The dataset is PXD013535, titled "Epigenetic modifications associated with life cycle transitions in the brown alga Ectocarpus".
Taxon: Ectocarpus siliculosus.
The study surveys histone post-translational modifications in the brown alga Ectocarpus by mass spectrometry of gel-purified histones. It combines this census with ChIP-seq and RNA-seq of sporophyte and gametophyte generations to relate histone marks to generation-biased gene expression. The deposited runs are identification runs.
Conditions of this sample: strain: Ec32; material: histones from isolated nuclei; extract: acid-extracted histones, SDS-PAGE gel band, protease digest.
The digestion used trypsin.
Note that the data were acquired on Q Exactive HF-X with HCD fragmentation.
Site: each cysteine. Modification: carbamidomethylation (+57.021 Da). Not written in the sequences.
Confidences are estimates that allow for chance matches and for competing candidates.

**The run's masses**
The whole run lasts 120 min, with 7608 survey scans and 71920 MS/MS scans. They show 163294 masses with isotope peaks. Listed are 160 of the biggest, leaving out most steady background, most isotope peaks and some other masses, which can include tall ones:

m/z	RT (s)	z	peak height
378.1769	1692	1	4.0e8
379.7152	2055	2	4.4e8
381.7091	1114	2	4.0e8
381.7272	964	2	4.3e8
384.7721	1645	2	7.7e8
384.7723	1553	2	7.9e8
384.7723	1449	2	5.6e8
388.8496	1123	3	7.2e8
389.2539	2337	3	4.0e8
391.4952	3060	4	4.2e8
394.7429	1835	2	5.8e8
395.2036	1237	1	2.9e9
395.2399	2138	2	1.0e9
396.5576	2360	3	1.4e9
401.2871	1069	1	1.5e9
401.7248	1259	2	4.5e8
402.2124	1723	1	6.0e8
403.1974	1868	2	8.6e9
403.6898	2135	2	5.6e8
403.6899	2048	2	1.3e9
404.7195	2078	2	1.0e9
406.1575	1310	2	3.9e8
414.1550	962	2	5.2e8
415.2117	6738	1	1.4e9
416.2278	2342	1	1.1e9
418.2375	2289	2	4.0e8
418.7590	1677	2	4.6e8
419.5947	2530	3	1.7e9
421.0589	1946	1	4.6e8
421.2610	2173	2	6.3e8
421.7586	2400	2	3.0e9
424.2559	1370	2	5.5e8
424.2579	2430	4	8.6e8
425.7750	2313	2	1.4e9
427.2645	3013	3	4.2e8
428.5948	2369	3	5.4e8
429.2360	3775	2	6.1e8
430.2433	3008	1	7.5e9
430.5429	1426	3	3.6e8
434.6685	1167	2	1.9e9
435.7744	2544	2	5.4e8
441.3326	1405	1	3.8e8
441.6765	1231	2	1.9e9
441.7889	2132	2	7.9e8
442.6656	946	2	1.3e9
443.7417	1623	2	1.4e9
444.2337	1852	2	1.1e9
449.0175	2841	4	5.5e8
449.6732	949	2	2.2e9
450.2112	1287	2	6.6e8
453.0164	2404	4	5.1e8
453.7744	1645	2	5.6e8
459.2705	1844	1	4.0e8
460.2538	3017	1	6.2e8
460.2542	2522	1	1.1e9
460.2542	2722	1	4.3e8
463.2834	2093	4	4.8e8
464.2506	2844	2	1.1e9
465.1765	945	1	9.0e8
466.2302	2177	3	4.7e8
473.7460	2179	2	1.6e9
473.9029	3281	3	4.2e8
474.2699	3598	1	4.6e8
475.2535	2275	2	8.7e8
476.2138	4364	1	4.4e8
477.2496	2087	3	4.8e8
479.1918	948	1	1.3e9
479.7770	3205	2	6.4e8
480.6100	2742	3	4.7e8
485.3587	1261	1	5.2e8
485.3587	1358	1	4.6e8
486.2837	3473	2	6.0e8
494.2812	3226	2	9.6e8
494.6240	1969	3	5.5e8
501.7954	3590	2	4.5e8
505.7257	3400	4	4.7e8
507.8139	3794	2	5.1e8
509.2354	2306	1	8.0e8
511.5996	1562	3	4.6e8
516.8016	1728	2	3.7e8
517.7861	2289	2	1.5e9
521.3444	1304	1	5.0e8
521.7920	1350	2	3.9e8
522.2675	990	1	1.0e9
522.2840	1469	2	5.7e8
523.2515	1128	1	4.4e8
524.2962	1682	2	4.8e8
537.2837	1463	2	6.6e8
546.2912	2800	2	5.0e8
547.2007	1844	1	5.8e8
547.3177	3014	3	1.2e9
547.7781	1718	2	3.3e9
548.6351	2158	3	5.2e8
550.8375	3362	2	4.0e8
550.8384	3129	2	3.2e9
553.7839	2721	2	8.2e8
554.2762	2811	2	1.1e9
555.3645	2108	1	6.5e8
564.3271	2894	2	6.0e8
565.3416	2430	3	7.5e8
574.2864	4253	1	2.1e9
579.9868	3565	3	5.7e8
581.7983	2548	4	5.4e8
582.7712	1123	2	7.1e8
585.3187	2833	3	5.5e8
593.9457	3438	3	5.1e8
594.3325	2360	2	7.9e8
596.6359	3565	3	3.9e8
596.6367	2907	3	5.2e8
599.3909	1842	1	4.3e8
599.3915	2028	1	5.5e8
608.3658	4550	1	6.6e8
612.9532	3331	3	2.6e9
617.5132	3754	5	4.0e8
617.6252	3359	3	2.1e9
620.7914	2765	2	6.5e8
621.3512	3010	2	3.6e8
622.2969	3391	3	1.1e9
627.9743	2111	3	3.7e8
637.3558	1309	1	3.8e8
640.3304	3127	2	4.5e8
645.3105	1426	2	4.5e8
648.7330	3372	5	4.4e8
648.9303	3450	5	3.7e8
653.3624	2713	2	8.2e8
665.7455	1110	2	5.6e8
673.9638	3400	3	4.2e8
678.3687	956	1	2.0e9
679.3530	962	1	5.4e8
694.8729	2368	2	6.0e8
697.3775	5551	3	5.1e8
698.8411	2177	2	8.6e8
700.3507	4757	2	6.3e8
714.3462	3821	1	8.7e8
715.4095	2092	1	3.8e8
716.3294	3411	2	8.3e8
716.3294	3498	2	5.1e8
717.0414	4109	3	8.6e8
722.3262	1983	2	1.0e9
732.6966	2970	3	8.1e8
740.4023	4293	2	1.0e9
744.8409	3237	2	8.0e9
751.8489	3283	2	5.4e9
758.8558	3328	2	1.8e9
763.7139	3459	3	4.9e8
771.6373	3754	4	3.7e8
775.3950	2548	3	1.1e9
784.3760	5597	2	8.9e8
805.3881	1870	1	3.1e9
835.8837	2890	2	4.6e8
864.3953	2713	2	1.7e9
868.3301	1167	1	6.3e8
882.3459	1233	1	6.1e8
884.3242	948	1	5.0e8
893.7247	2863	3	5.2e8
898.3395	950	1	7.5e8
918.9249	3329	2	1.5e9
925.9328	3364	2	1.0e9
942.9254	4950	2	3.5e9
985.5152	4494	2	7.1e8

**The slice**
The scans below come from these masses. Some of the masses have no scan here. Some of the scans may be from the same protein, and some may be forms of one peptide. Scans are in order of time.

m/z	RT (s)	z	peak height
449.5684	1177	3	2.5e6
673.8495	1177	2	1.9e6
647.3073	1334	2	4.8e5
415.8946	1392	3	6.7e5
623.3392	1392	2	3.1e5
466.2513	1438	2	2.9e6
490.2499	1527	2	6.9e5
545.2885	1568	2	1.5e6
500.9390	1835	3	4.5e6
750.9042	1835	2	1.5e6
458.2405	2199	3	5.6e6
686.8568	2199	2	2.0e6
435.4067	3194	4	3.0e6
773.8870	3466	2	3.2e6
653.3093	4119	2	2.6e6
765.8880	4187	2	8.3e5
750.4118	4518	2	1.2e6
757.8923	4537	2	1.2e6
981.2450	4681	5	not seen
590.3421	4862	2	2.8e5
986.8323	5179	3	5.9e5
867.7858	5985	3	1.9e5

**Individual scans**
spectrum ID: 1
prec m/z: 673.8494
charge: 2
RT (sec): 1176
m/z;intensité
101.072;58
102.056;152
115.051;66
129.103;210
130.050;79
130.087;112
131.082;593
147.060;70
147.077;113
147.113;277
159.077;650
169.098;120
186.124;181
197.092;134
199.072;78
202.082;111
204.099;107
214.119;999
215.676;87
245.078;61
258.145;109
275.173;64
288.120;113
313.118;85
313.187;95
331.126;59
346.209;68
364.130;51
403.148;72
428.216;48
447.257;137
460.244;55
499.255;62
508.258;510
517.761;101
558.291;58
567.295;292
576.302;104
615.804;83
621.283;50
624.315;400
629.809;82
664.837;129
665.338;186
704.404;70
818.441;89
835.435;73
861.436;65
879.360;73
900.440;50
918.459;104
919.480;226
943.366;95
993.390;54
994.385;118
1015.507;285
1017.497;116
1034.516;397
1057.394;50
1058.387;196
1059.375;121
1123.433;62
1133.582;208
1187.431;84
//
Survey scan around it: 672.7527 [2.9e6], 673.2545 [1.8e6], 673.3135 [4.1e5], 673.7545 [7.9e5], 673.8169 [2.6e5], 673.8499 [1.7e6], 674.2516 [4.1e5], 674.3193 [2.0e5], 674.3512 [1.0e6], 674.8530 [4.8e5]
Best candidate: VNVDTNKETAQK (99%)
Fragment ions: {"147.113": "y1", "275.173": "y2", "346.209": "y3", "447.257": "y4", "576.302": "y5", "704.404": "y6", "818.441": "y7", "919.480": "y8", "460.244": "y8++", "1034.516": "y9", "517.761": "y9++", "1133.582": "y10", "567.295": "y10++", "624.315": "y11++", "214.119": "b2", "313.187": "b3", "428.216": "b4", "900.440": "b8", "129.103": "y1-H2O", "130.087": "y1-NH3", "258.145": "y2-NH3", "558.291": "y5-H2O", "1017.497": "y9-NH3", "615.804": "y11-NH3++", "197.092": "b2-NH3", "186.124": "a2", "664.837": "p-H2O++", "665.338": "p-NH3++", "313.118": "int DTN-H2O", "331.126": "int DTN", "101.072": "Q immonium", "102.056": "E immonium"}

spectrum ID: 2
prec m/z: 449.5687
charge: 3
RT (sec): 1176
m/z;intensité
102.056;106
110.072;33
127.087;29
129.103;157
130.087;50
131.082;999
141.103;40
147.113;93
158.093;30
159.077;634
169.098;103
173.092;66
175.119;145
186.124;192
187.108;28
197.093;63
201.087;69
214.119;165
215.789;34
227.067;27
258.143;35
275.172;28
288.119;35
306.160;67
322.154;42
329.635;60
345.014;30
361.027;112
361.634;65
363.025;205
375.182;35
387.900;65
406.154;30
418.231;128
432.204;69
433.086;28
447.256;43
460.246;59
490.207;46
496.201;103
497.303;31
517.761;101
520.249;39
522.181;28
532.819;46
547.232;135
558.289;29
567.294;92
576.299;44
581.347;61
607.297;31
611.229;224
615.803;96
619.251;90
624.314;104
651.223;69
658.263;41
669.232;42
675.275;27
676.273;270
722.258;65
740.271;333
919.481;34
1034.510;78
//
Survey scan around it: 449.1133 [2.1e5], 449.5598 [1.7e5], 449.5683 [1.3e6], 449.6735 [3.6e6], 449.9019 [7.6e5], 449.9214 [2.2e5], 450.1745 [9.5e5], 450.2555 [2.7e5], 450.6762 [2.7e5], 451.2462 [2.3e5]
Same neutral mass as scan 1, at another charge and at about the same time. Shared peaks include scan 1's y4, y5, y8, y8++, y9, y9++, y10++ and y11++.
Best candidate: VNVDTNKETAQK (99%)
Fragment ions: {"147.113": "y1", "275.172": "y2", "447.256": "y4", "576.299": "y5", "919.481": "y8", "460.246": "y8++", "1034.510": "y9", "517.761": "y9++", "567.294": "y10++", "624.314": "y11++", "214.119": "b2", "129.103": "y1-H2O", "130.087": "y1-NH3", "258.143": "y2-NH3", "558.289": "y5-H2O", "615.803": "y11-NH3++", "197.093": "b2-NH3", "186.124": "a2", "102.056": "E immonium"}

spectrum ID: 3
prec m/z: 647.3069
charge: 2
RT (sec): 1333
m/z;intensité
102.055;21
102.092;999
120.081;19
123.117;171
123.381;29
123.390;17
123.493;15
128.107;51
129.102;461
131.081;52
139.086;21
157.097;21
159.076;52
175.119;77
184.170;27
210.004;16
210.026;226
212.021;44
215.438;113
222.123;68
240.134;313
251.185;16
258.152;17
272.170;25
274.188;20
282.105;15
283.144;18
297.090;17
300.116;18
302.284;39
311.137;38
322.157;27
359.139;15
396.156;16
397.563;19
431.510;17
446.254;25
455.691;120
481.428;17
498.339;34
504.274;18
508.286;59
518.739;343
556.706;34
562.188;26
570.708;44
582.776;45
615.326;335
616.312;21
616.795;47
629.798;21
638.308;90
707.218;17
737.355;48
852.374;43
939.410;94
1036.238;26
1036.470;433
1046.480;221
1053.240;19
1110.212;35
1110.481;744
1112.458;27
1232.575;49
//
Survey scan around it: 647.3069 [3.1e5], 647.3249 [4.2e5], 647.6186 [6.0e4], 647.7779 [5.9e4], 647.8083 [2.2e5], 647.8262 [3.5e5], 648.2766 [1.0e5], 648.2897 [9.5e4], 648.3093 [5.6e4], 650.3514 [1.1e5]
Best candidate: EKPSDNDAYVR (99%)
Fragment ions: {"175.119": "y1", "274.188": "y2", "508.286": "y4", "737.355": "y6", "852.374": "y7", "939.410": "y8", "1036.470": "y9", "518.739": "y9++", "582.776": "y10++", "240.134": "b2-H2O", "102.055": "a1", "638.308": "p-H2O++", "282.105": "int PSD-H2O", "300.116": "int PSD"}

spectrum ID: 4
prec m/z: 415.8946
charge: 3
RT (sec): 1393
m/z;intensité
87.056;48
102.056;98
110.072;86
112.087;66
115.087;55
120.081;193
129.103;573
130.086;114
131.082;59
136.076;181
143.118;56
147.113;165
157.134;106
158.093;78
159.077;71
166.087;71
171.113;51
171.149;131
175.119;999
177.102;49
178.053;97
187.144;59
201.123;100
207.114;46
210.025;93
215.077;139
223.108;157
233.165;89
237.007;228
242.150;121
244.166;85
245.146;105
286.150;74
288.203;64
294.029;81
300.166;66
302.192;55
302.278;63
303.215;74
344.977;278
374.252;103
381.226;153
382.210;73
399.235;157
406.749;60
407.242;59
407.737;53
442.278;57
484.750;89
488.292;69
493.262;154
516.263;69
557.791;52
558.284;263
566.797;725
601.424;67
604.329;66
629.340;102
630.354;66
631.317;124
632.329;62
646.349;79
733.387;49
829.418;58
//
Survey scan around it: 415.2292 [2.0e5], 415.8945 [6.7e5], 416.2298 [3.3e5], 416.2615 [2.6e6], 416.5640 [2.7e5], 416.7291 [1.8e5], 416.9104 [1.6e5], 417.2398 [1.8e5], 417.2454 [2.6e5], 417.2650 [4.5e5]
Best candidate: LFRPDENAKR (99%)
Fragment ions: {"175.119": "y1", "303.215": "y2", "374.252": "y3", "488.292": "y4", "829.418": "y7", "493.262": "y8++", "566.797": "y9++", "629.340": "b5", "158.093": "y1-NH3", "300.166": "y5-H2O++", "484.750": "y8-NH3++", "557.791": "y9-H2O++", "558.284": "y9-NH3++", "233.165": "a2", "87.056": "N immonium", "102.056": "E immonium", "112.087": "R-NH3 immonium", "120.081": "F immonium"}

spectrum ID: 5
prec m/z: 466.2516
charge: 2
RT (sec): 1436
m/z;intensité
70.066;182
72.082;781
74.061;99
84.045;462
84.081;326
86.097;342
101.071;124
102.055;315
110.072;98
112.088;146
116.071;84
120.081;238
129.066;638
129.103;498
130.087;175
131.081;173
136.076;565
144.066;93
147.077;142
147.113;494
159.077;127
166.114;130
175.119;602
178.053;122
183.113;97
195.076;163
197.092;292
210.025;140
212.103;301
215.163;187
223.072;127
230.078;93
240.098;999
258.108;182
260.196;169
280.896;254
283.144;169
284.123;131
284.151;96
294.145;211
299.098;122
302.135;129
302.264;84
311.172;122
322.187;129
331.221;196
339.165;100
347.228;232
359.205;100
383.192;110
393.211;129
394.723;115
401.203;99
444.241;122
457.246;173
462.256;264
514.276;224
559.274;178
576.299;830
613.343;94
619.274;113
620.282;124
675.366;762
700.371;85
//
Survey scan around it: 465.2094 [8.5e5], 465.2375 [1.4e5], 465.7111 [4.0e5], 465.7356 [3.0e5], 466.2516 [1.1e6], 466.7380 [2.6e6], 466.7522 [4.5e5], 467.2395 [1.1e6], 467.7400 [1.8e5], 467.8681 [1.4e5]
Best candidate: (+42.01)-TASVAERR (99%)
Fragment ions: {"175.119": "y1", "331.221": "y2", "359.205": "y6++", "394.723": "y7++", "144.066": "b1", "302.135": "b3", "401.203": "b4", "514.276": "y4-NH3", "613.343": "y5-NH3", "700.371": "y6-NH3", "197.092": "b2-H2O", "284.123": "b3-H2O", "383.192": "b4-H2O", "116.071": "a1", "457.246": "p-H2O++", "72.082": "V immonium", "74.061": "T immonium", "84.045": "E-H2O immonium", "102.055": "E immonium", "112.088": "R-NH3 immonium"}

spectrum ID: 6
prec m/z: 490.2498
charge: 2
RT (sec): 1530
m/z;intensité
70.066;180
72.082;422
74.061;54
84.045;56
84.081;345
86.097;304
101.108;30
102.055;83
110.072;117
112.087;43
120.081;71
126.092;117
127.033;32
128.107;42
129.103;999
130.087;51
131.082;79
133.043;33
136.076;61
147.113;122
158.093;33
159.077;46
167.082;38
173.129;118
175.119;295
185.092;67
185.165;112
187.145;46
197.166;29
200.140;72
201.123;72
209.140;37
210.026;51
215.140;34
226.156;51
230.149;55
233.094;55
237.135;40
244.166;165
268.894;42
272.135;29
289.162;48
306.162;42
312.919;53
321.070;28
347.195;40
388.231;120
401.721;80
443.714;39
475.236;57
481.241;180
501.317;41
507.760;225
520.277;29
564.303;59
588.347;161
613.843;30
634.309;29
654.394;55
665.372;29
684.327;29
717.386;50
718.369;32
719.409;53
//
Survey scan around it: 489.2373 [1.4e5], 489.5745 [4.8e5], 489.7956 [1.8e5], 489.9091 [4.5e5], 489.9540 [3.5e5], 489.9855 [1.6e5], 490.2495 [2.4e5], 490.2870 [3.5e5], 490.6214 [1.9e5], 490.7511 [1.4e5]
Best candidate: EMAKEFPK (99%)
Fragment ions: {"147.113": "y1", "244.166": "y2", "520.277": "y4", "719.409": "y6", "129.103": "y1-H2O", "130.087": "y1-NH3", "226.156": "y2-H2O", "102.055": "a1", "233.094": "a2", "481.241": "p-H2O++", "70.066": "P immonium", "84.045": "E-H2O immonium", "84.081": "K-NH3 immonium", "101.108": "K immonium", "120.081": "F immonium"}

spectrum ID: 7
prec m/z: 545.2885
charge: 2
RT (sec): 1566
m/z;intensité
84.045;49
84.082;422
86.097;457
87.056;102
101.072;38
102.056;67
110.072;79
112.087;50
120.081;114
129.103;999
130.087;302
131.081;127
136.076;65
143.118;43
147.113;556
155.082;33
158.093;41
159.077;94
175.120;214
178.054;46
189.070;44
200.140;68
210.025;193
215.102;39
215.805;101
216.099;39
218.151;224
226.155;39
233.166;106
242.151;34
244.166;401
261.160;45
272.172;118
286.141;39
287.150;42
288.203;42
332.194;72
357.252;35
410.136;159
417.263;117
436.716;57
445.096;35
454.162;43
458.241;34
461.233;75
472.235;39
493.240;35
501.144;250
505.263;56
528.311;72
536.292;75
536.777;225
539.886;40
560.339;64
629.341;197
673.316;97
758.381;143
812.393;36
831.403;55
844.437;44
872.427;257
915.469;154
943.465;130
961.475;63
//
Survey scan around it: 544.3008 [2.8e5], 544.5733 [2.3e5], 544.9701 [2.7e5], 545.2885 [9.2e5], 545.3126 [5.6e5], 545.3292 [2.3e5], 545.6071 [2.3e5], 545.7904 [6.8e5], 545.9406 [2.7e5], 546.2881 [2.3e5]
Relative to scan 4, this peptide measures about 156.10 Da lighter. Recurring here: scan 4's b5. Moved by the same mass: scan 4's y2 to 147.113 (y1 here), y3 to 218.151 (y2 here), y4 to 332.194 (y3 here), y7 to 673.316 (y6 here).
Best candidate: LFRPDENAK (99%)
Fragment ions: {"147.113": "y1", "218.151": "y2", "332.194": "y3", "461.233": "y4", "673.316": "y6", "261.160": "b2", "417.263": "b3", "629.341": "b5", "758.381": "b6", "872.427": "b7", "436.716": "b7++", "943.465": "b8", "472.235": "b8++", "129.103": "y1-H2O", "130.087": "y1-NH3", "200.140": "y2-H2O", "812.393": "y7-NH3", "233.166": "a2", "844.437": "a7", "915.469": "a8", "536.777": "p-NH3++", "84.045": "E-H2O immonium", "84.082": "K-NH3 immonium", "86.097": "L/I immonium", "87.056": "N immonium", "102.056": "E immonium", "112.087": "R-NH3 immonium", "120.081": "F immonium"}

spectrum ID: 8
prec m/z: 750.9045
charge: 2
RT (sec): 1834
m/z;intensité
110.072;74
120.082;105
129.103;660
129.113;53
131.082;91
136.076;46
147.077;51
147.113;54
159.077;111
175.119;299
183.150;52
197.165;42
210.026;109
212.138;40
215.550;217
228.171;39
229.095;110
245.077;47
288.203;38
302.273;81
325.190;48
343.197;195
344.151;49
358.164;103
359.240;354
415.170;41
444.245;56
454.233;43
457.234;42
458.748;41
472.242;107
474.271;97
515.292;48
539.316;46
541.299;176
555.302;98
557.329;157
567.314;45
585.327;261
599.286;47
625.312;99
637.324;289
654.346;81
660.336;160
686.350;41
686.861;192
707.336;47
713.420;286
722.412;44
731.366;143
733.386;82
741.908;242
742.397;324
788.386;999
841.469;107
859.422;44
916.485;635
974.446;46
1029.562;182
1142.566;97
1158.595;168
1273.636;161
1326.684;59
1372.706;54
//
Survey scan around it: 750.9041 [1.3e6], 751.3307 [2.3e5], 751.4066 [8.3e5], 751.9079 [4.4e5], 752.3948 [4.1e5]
Best candidate: KVDELKGAGEDALR (99%)
Fragment ions: {"175.119": "y1", "288.203": "y2", "359.240": "y3", "474.271": "y4", "660.336": "y6", "731.366": "y7", "788.386": "y8", "916.485": "y9", "458.748": "y9++", "1029.562": "y10", "515.292": "y10++", "1158.595": "y11", "1273.636": "y12", "637.324": "y12++", "1372.706": "y13", "686.861": "y13++", "228.171": "b2", "343.197": "b3", "472.242": "b4", "585.327": "b5", "713.420": "b6", "841.469": "b8", "1142.566": "b11", "1326.684": "b13", "457.234": "y4-NH3", "325.190": "b3-H2O", "454.233": "b4-H2O", "567.314": "b5-H2O", "444.245": "a4", "557.329": "a5", "741.908": "p-H2O++", "742.397": "p-NH3++", "245.077": "int DE", "358.164": "int DEL", "129.113": "R immonium"}

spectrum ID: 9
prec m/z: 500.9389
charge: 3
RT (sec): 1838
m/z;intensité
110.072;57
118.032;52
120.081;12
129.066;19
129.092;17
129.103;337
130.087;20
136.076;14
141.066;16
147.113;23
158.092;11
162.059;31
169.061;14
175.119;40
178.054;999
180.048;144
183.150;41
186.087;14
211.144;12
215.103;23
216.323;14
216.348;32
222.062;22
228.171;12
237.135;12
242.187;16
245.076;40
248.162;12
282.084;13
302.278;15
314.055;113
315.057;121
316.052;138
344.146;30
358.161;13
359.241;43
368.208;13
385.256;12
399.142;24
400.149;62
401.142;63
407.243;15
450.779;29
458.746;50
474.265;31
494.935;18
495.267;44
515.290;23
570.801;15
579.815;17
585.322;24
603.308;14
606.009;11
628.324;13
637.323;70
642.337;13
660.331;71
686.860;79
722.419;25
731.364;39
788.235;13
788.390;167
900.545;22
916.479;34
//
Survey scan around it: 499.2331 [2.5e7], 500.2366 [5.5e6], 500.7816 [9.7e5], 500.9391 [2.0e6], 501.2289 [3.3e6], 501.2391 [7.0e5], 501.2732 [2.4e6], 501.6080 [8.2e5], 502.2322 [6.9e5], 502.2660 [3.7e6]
The same neutral mass as scan 8, in a different charge state and at about the same time. Recurring here: scan 8's y6, y7, y8, y9, y9++, y10++, y12++ and y13++.
Best candidate: KVDELKGAGEDALR (99%)
Fragment ions: {"175.119": "y1", "359.241": "y3", "474.265": "y4", "603.308": "y5", "660.331": "y6", "731.364": "y7", "788.390": "y8", "916.479": "y9", "458.746": "y9++", "515.290": "y10++", "579.815": "y11++", "637.323": "y12++", "686.860": "y13++", "228.171": "b2", "585.322": "b5", "158.092": "y1-NH3", "570.801": "y11-H2O++", "628.324": "y12-H2O++", "211.144": "b2-NH3", "494.935": "p-H2O+++", "495.267": "p-NH3+++", "186.087": "int GAG", "344.146": "int VDE", "358.161": "int DEL"}

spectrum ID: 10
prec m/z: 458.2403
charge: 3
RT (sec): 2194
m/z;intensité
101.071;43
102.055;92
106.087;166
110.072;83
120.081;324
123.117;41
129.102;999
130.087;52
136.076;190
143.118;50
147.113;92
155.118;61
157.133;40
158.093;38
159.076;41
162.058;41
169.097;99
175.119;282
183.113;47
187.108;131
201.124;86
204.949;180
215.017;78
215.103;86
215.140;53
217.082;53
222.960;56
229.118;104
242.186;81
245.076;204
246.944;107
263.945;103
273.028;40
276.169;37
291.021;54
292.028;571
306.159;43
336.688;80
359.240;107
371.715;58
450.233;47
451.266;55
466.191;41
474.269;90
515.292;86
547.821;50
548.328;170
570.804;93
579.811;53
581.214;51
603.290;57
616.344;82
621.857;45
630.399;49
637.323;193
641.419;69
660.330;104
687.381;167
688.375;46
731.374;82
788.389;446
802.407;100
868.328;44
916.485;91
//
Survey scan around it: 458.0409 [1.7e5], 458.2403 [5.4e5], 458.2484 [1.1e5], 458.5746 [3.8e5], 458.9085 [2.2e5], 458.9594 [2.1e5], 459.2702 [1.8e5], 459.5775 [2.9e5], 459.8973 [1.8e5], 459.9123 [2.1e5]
Relative to scan 8, the neutral mass is about 128.10 Da lighter. Recurring here: scan 8's y3, y4, y6, y7, y8, y9, y10++ and y12++. Shifted by that mass: scan 8's b3 to 215.103 (b2 here).
Best candidate: VDELKGAGEDALR (99%)
Fragment ions: {"175.119": "y1", "359.240": "y3", "474.269": "y4", "660.330": "y6", "731.374": "y7", "788.389": "y8", "916.485": "y9", "515.292": "y10++", "579.811": "y11++", "637.323": "y12++", "215.103": "b2", "450.233": "b9++", "158.093": "y1-NH3", "570.804": "y11-H2O++", "187.108": "a2", "102.055": "E immonium"}

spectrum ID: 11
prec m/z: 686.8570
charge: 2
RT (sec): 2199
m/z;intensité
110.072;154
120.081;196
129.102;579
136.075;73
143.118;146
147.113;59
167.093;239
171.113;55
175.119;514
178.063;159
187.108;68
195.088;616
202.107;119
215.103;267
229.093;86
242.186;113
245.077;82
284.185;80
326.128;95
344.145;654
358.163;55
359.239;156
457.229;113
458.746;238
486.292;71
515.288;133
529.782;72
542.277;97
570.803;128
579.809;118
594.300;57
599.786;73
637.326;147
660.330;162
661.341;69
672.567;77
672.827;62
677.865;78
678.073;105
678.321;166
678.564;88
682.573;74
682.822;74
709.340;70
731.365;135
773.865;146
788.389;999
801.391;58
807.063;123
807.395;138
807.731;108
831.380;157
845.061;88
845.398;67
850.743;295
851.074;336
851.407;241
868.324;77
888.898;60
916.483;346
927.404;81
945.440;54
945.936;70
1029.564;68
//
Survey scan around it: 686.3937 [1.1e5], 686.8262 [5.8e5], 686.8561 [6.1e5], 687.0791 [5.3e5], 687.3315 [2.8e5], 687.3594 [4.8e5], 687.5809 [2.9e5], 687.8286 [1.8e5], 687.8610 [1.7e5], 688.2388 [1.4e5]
The same neutral mass as scan 10, at another charge and at about the same time. Recurring here: that scan's y3, y6, y7, y8, y9, y10++, y11++ and y12++.
Best candidate: VDELKGAGEDALR (99%)
Fragment ions: {"175.119": "y1", "359.239": "y3", "660.330": "y6", "731.365": "y7", "788.389": "y8", "916.483": "y9", "458.746": "y9++", "1029.564": "y10", "515.288": "y10++", "579.809": "y11++", "637.326": "y12++", "215.103": "b2", "344.145": "b3", "457.229": "b4", "570.803": "y11-H2O++", "187.108": "a2", "242.186": "int LK", "245.077": "int DE", "358.163": "int DEL"}

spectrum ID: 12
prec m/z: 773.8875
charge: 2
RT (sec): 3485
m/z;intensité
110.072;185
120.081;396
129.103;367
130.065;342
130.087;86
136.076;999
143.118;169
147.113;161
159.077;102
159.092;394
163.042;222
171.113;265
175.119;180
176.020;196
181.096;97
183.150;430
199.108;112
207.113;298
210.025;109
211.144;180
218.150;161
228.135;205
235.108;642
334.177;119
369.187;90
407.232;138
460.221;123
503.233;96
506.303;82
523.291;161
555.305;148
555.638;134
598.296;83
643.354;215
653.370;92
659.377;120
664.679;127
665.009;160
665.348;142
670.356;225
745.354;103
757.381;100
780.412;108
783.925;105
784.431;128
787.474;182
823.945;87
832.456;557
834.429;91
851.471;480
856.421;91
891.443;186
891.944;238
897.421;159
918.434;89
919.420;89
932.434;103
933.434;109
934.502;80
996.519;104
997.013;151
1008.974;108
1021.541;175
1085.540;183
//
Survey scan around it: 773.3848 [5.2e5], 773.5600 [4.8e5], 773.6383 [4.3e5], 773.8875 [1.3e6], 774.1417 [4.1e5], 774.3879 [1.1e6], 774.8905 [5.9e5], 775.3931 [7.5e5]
Best candidate: YAVQSM(+15.99)PTFVM(+15.99)IK (99%)
Fragment ions: {"147.113": "y1", "407.232": "y3", "506.303": "y4", "653.370": "y5", "851.471": "y7", "1085.540": "y9", "235.108": "b2", "334.177": "b3", "129.103": "y1-H2O", "130.087": "y1-NH3", "787.474": "y7-CH4SO", "934.502": "y8-CH4SO", "1021.541": "y9-CH4SO", "598.296": "y10-H2O++", "207.113": "a2", "120.081": "F immonium", "136.076": "Y immonium"}

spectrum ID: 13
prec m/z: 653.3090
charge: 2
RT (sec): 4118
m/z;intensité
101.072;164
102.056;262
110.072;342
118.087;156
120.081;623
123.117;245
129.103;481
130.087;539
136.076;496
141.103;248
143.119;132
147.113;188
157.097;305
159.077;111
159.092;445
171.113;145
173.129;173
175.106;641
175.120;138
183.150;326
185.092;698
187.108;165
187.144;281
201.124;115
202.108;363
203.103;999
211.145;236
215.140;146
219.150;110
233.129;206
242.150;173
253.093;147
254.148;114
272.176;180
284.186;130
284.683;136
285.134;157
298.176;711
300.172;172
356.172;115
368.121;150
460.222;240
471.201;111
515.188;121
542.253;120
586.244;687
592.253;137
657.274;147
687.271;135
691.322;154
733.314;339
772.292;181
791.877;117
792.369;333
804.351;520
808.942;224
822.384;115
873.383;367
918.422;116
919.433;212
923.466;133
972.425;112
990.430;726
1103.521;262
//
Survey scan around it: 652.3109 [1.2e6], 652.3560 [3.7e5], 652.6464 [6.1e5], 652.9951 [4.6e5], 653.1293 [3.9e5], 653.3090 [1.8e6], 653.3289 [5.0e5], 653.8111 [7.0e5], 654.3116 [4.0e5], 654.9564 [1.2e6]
Best candidate: TTIWAFHDDTV (99%)
Fragment ions: {"118.087": "y1", "586.244": "y5", "733.314": "y6", "804.351": "y7", "990.430": "y8", "1103.521": "y9", "203.103": "b2", "201.124": "y2-H2O", "972.425": "y8-H2O", "185.092": "b2-H2O", "298.176": "b3-H2O", "175.106": "a2", "187.144": "int TI-CO", "215.140": "int TI", "253.093": "int HD", "272.176": "int IW-CO", "285.134": "int FH", "300.172": "int IW", "356.172": "int AFH", "368.121": "int HDD", "471.201": "int AFHD", "515.188": "int FHDD", "542.253": "int WAFH", "110.072": "H immonium", "120.081": "F immonium", "159.092": "W immonium"}

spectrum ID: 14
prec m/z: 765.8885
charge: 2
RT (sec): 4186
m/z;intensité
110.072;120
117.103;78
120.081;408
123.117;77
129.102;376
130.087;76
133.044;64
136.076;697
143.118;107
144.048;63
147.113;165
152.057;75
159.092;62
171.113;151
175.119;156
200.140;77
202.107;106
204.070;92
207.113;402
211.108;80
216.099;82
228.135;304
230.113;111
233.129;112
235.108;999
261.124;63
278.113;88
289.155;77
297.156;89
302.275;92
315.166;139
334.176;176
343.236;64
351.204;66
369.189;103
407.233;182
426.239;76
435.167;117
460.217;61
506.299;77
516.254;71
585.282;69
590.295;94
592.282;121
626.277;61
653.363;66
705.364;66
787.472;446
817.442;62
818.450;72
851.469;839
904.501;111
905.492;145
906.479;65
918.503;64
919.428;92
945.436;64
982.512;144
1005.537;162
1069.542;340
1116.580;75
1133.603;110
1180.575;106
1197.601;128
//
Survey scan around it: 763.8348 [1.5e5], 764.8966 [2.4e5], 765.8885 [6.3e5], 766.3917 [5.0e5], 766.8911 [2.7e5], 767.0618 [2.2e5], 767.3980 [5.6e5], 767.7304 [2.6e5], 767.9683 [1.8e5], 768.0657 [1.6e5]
Relative to scan 12, this peptide measures about 16.00 Da lighter. Recurring here: that scan's b2, b3, y1, y3, y4, y5 and y7. Moved by the same mass: that scan's y9 to 1069.542.
Best candidate: YAVQSMPTFVM(+15.99)IK (99%)
Fragment ions: {"147.113": "y1", "407.233": "y3", "506.299": "y4", "653.363": "y5", "851.469": "y7", "426.239": "y7++", "982.512": "y8", "1069.542": "y9", "1197.601": "y10", "235.108": "b2", "334.176": "b3", "129.102": "y1-H2O", "130.087": "y1-NH3", "343.236": "y3-CH4SO", "787.472": "y7-CH4SO", "1005.537": "y9-CH4SO", "1133.603": "y10-CH4SO", "1180.575": "y10-NH3", "590.295": "y10-H2O++", "207.113": "a2", "143.118": "int AV-CO", "171.113": "int AV", "200.140": "int VQ-CO", "216.099": "int QS", "228.135": "int VQ", "261.124": "int M(+15.99)I", "297.156": "int VQS-H2O", "315.166": "int VQS", "592.282": "int PTFVM(+15.99)", "705.364": "int PTFVM(+15.99)I", "120.081": "F immonium", "136.076": "Y immonium"}

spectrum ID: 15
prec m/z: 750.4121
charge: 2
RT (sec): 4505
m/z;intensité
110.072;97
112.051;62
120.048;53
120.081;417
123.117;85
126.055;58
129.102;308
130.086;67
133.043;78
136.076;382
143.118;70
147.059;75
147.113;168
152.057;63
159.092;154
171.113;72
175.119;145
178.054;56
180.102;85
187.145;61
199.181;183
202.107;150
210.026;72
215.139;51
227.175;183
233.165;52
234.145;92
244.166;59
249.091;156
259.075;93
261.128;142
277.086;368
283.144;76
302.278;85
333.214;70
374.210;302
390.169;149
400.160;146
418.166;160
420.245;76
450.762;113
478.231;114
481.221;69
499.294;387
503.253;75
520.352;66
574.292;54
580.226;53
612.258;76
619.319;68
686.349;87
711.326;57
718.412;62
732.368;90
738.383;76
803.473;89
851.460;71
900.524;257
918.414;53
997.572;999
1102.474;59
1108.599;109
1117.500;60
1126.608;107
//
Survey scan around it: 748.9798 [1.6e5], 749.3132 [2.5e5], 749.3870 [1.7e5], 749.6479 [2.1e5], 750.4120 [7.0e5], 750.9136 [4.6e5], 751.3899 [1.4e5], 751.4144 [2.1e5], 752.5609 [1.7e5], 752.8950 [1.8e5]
Best candidate: ILM(+15.99)EPPPADLFIK (99%)
Fragment ions: {"147.113": "y1", "520.352": "y4", "803.473": "y7", "900.524": "y8", "450.762": "y8++", "997.572": "y9", "499.294": "y9++", "1126.608": "y10", "227.175": "b2", "374.210": "b3", "503.253": "b4", "129.102": "y1-H2O", "130.086": "y1-NH3", "1108.599": "y10-H2O", "199.181": "a2", "718.412": "p-CH4SO++", "249.091": "int M(+15.99)E-CO", "259.075": "int M(+15.99)E-H2O", "261.128": "int LM(+15.99)", "277.086": "int M(+15.99)E", "390.169": "int LM(+15.99)E", "478.231": "int PPPAD", "120.081": "F immonium"}

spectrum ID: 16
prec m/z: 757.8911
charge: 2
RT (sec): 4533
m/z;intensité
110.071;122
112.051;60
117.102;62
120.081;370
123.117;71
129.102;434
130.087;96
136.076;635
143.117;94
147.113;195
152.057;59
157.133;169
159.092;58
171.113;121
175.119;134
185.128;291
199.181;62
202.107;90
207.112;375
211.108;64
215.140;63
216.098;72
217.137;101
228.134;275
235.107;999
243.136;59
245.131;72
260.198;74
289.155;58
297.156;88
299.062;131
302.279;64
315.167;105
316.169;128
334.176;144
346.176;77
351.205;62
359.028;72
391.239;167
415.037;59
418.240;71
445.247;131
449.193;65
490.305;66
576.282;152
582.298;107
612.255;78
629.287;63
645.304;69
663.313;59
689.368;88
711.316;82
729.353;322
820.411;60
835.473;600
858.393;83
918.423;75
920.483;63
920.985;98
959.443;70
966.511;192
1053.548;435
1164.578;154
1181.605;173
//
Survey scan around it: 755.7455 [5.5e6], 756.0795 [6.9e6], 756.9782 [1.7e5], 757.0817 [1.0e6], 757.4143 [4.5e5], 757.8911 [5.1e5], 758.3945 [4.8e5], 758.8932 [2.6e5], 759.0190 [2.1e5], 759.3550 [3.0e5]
Against scan 14, this peptide measures about 15.99 Da lighter. Recurring here: scan 14's b2, b3 and y1. Moved by the same mass, divided by the ion's charge: that scan's y3 to 391.239, y4 to 490.305, y7 to 835.473, y7++ to 418.240, y8 to 966.511.
Best candidate: YAVQSMPTFVMIK (99%)
Fragment ions: {"147.113": "y1", "260.198": "y2", "391.239": "y3", "490.305": "y4", "835.473": "y7", "418.240": "y7++", "966.511": "y8", "1053.548": "y9", "1181.605": "y10", "235.107": "b2", "334.176": "b3", "129.102": "y1-H2O", "130.087": "y1-NH3", "1164.578": "y10-NH3", "582.298": "y10-H2O++", "316.169": "b3-H2O", "207.112": "a2", "143.117": "int AV-CO", "171.113": "int AV", "216.098": "int QS", "217.137": "int MI-CO", "228.134": "int VQ", "245.131": "int MI", "297.156": "int VQS-H2O", "315.167": "int VQS", "346.176": "int PTF", "445.247": "int PTFV", "576.282": "int PTFVM", "689.368": "int PTFVMI", "120.081": "F immonium", "136.076": "Y immonium"}

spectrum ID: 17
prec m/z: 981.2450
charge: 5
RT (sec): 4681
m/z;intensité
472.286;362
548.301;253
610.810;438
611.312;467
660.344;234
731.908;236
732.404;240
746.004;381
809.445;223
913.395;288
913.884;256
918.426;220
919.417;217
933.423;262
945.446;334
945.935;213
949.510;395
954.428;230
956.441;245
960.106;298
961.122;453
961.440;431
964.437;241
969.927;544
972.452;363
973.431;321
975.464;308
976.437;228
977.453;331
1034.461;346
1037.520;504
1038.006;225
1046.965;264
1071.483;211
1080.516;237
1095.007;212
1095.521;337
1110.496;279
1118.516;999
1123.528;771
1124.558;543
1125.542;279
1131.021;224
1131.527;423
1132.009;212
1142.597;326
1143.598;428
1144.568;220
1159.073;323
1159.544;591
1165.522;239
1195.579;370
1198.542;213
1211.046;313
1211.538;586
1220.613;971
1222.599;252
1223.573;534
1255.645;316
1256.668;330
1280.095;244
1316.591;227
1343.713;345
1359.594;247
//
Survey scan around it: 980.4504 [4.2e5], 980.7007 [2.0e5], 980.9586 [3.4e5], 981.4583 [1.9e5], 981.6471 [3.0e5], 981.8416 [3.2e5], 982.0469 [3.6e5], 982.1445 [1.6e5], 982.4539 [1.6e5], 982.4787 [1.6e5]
Best candidate: no peptide assigned

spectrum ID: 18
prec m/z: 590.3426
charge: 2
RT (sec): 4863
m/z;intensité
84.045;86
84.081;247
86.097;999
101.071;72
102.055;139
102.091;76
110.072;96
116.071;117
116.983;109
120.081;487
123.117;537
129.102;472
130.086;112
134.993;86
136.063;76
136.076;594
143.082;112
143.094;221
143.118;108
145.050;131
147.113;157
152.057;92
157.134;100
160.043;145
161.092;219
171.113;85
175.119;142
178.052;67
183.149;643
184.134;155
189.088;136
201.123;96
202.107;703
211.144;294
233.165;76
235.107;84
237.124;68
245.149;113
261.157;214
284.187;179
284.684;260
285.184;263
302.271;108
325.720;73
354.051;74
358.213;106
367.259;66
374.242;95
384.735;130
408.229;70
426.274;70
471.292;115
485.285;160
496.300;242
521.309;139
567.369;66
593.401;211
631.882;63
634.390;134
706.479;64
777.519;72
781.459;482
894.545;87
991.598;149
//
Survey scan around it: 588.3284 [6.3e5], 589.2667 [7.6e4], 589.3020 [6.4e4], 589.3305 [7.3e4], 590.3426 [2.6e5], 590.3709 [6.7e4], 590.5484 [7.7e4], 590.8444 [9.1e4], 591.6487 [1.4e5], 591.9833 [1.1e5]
Best candidate: STPIFLFLNK (99%)
Fragment ions: {"147.113": "y1", "261.157": "y2", "374.242": "y3", "521.309": "y4", "634.390": "y5", "781.459": "y6", "894.545": "y7", "991.598": "y8", "496.300": "y8++", "189.088": "b2", "129.102": "y1-H2O", "130.086": "y1-NH3", "161.092": "a2", "358.213": "int PIF", "408.229": "int FLF", "84.081": "K-NH3 immonium", "86.097": "L/I immonium", "120.081": "F immonium"}

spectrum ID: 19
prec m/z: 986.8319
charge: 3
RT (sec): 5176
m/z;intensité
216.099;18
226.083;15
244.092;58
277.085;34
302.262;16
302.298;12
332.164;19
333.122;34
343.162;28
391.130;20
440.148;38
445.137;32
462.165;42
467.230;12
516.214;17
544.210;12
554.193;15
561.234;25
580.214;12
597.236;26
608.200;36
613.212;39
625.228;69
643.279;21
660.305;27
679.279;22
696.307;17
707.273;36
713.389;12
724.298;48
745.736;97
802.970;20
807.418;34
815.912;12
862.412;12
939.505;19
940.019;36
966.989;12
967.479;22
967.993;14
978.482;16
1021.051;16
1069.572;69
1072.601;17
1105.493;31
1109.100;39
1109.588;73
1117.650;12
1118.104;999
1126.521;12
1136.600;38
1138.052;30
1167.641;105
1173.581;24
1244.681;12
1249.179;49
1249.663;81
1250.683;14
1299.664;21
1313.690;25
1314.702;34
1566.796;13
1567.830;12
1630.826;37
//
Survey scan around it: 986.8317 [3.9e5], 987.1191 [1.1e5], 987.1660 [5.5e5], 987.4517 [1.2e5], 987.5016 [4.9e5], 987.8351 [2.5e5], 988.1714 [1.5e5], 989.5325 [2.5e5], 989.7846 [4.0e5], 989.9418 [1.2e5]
Best candidate: ANM(+15.99)EYVPPYGSEGALYLRPLLFGTGAR (90%)
Fragment ions: {"802.970": "y15++", "939.505": "y18++", "1021.051": "y19++", "1069.572": "y20++", "1118.104": "y21++", "1167.641": "y22++", "1249.179": "y23++", "1313.690": "y24++", "333.122": "b3", "462.165": "b4", "625.228": "b5", "724.298": "b6", "1109.100": "y21-H2O++", "1109.588": "y21-NH3++", "445.137": "b4-NH3", "561.234": "b5-CH4SO", "608.200": "b5-NH3", "707.273": "b6-NH3", "597.236": "a5", "696.307": "a6", "216.099": "int GTG", "277.085": "int M(+15.99)E", "391.130": "int NM(+15.99)E", "440.148": "int M(+15.99)EY", "554.193": "int NM(+15.99)EY"}

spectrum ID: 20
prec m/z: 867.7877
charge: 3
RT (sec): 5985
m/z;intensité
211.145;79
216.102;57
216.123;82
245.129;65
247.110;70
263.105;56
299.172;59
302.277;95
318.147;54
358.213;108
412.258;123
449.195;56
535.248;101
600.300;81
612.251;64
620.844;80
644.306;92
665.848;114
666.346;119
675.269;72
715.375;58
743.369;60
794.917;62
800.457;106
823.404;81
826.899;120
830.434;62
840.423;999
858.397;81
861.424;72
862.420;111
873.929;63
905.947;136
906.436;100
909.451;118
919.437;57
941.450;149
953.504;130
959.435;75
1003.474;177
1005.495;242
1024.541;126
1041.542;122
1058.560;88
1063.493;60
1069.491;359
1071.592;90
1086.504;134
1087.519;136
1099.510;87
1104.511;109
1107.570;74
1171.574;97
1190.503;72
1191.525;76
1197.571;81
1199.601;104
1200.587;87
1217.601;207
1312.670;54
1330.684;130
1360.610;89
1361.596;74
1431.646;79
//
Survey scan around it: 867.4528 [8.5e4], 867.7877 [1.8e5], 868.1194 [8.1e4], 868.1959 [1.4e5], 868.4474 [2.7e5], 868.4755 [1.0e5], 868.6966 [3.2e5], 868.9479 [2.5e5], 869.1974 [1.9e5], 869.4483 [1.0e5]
Best candidate: IGLQPSDEYTLLVM(+15.99)AIPVGNYYK picked at isotope +1 (99%)
Fragment ions: {"644.306": "y5", "743.369": "y6", "953.504": "y8", "1024.541": "y9", "1171.574": "y10", "412.258": "b4", "1003.474": "b9", "1104.511": "b10", "1217.601": "b11", "1330.684": "b12", "823.404": "y7-NH3", "1086.504": "b10-H2O", "1199.601": "b11-H2O", "1200.587": "b11-NH3", "1312.670": "b12-H2O", "299.172": "int GLQ", "318.147": "int VM(+15.99)A"}

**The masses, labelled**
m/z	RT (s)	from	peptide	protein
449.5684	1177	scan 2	VNVDTNKETAQK	Thioredoxin domain-containing protein (D7FI80)
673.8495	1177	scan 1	VNVDTNKETAQK	Thioredoxin domain-containing protein (D7FI80)
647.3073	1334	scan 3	EKPSDNDAYVR	UBC core domain-containing protein (D7FYJ1)
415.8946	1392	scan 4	LFRPDENAKR	BCAT1
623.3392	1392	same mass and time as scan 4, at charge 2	LFRPDENAKR	BCAT1
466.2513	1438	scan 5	(+42.01)-TASVAERR	UBC core domain-containing protein (D7FYJ1)
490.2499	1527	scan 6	EMAKEFPK	Thioredoxin domain-containing protein (D7FI80)
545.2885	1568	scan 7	LFRPDENAK	BCAT1
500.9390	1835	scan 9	KVDELKGAGEDALR	Thioredoxin domain-containing protein (D7FI80)
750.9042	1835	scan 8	KVDELKGAGEDALR	Thioredoxin domain-containing protein (D7FI80)
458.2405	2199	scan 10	VDELKGAGEDALR	Thioredoxin domain-containing protein (D7FI80)
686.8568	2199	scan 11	VDELKGAGEDALR	Thioredoxin domain-containing protein (D7FI80)
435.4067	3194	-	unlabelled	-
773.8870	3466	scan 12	YAVQSM(+15.99)PTFVM(+15.99)IK	Thioredoxin domain-containing protein (D7FI80)
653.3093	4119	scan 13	TTIWAFHDDTV	UBC core domain-containing protein (D7FYJ1)
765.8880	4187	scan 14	YAVQSMPTFVM(+15.99)IK	Thioredoxin domain-containing protein (D7FI80)
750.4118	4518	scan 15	ILM(+15.99)EPPPADLFIK	BCAT1
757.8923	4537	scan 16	YAVQSMPTFVMIK	Thioredoxin domain-containing protein (D7FI80)
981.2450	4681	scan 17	unlabelled	-
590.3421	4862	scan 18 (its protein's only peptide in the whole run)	STPIFLFLNK	GPA4 (rests on one peptide)
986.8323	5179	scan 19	ANM(+15.99)EYVPPYGSEGALYLRPLLFGTGAR	BCAT1
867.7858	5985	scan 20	IGLQPSDEYTLLVM(+15.99)AIPVGNYYK picked at isotope +1	BCAT1

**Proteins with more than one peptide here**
- Scans 1, 2, 6, 8, 9, 10, 11, 12, 14 and 16: 5 peptides of Thioredoxin domain-containing protein (Esi_0118_0045, D7FI80). These scans cover residues 178-185, 191-215 and 219-232 of its 239 residues.
- Scans 3, 5 and 13: 3 peptides of UBC core domain-containing protein (Esi_0345_0022, D7FYJ1). These scans cover residues 2-9, 89-99 and 108-118 of its 118 residues.
- Scans 4, 7, 15, 19 and 20: 5 peptides of Branched chain amino acid aminotransferase (BCAT1, D8LT73). These scans cover residues 85-94, 102-114 and 122-171 of its 352 residues.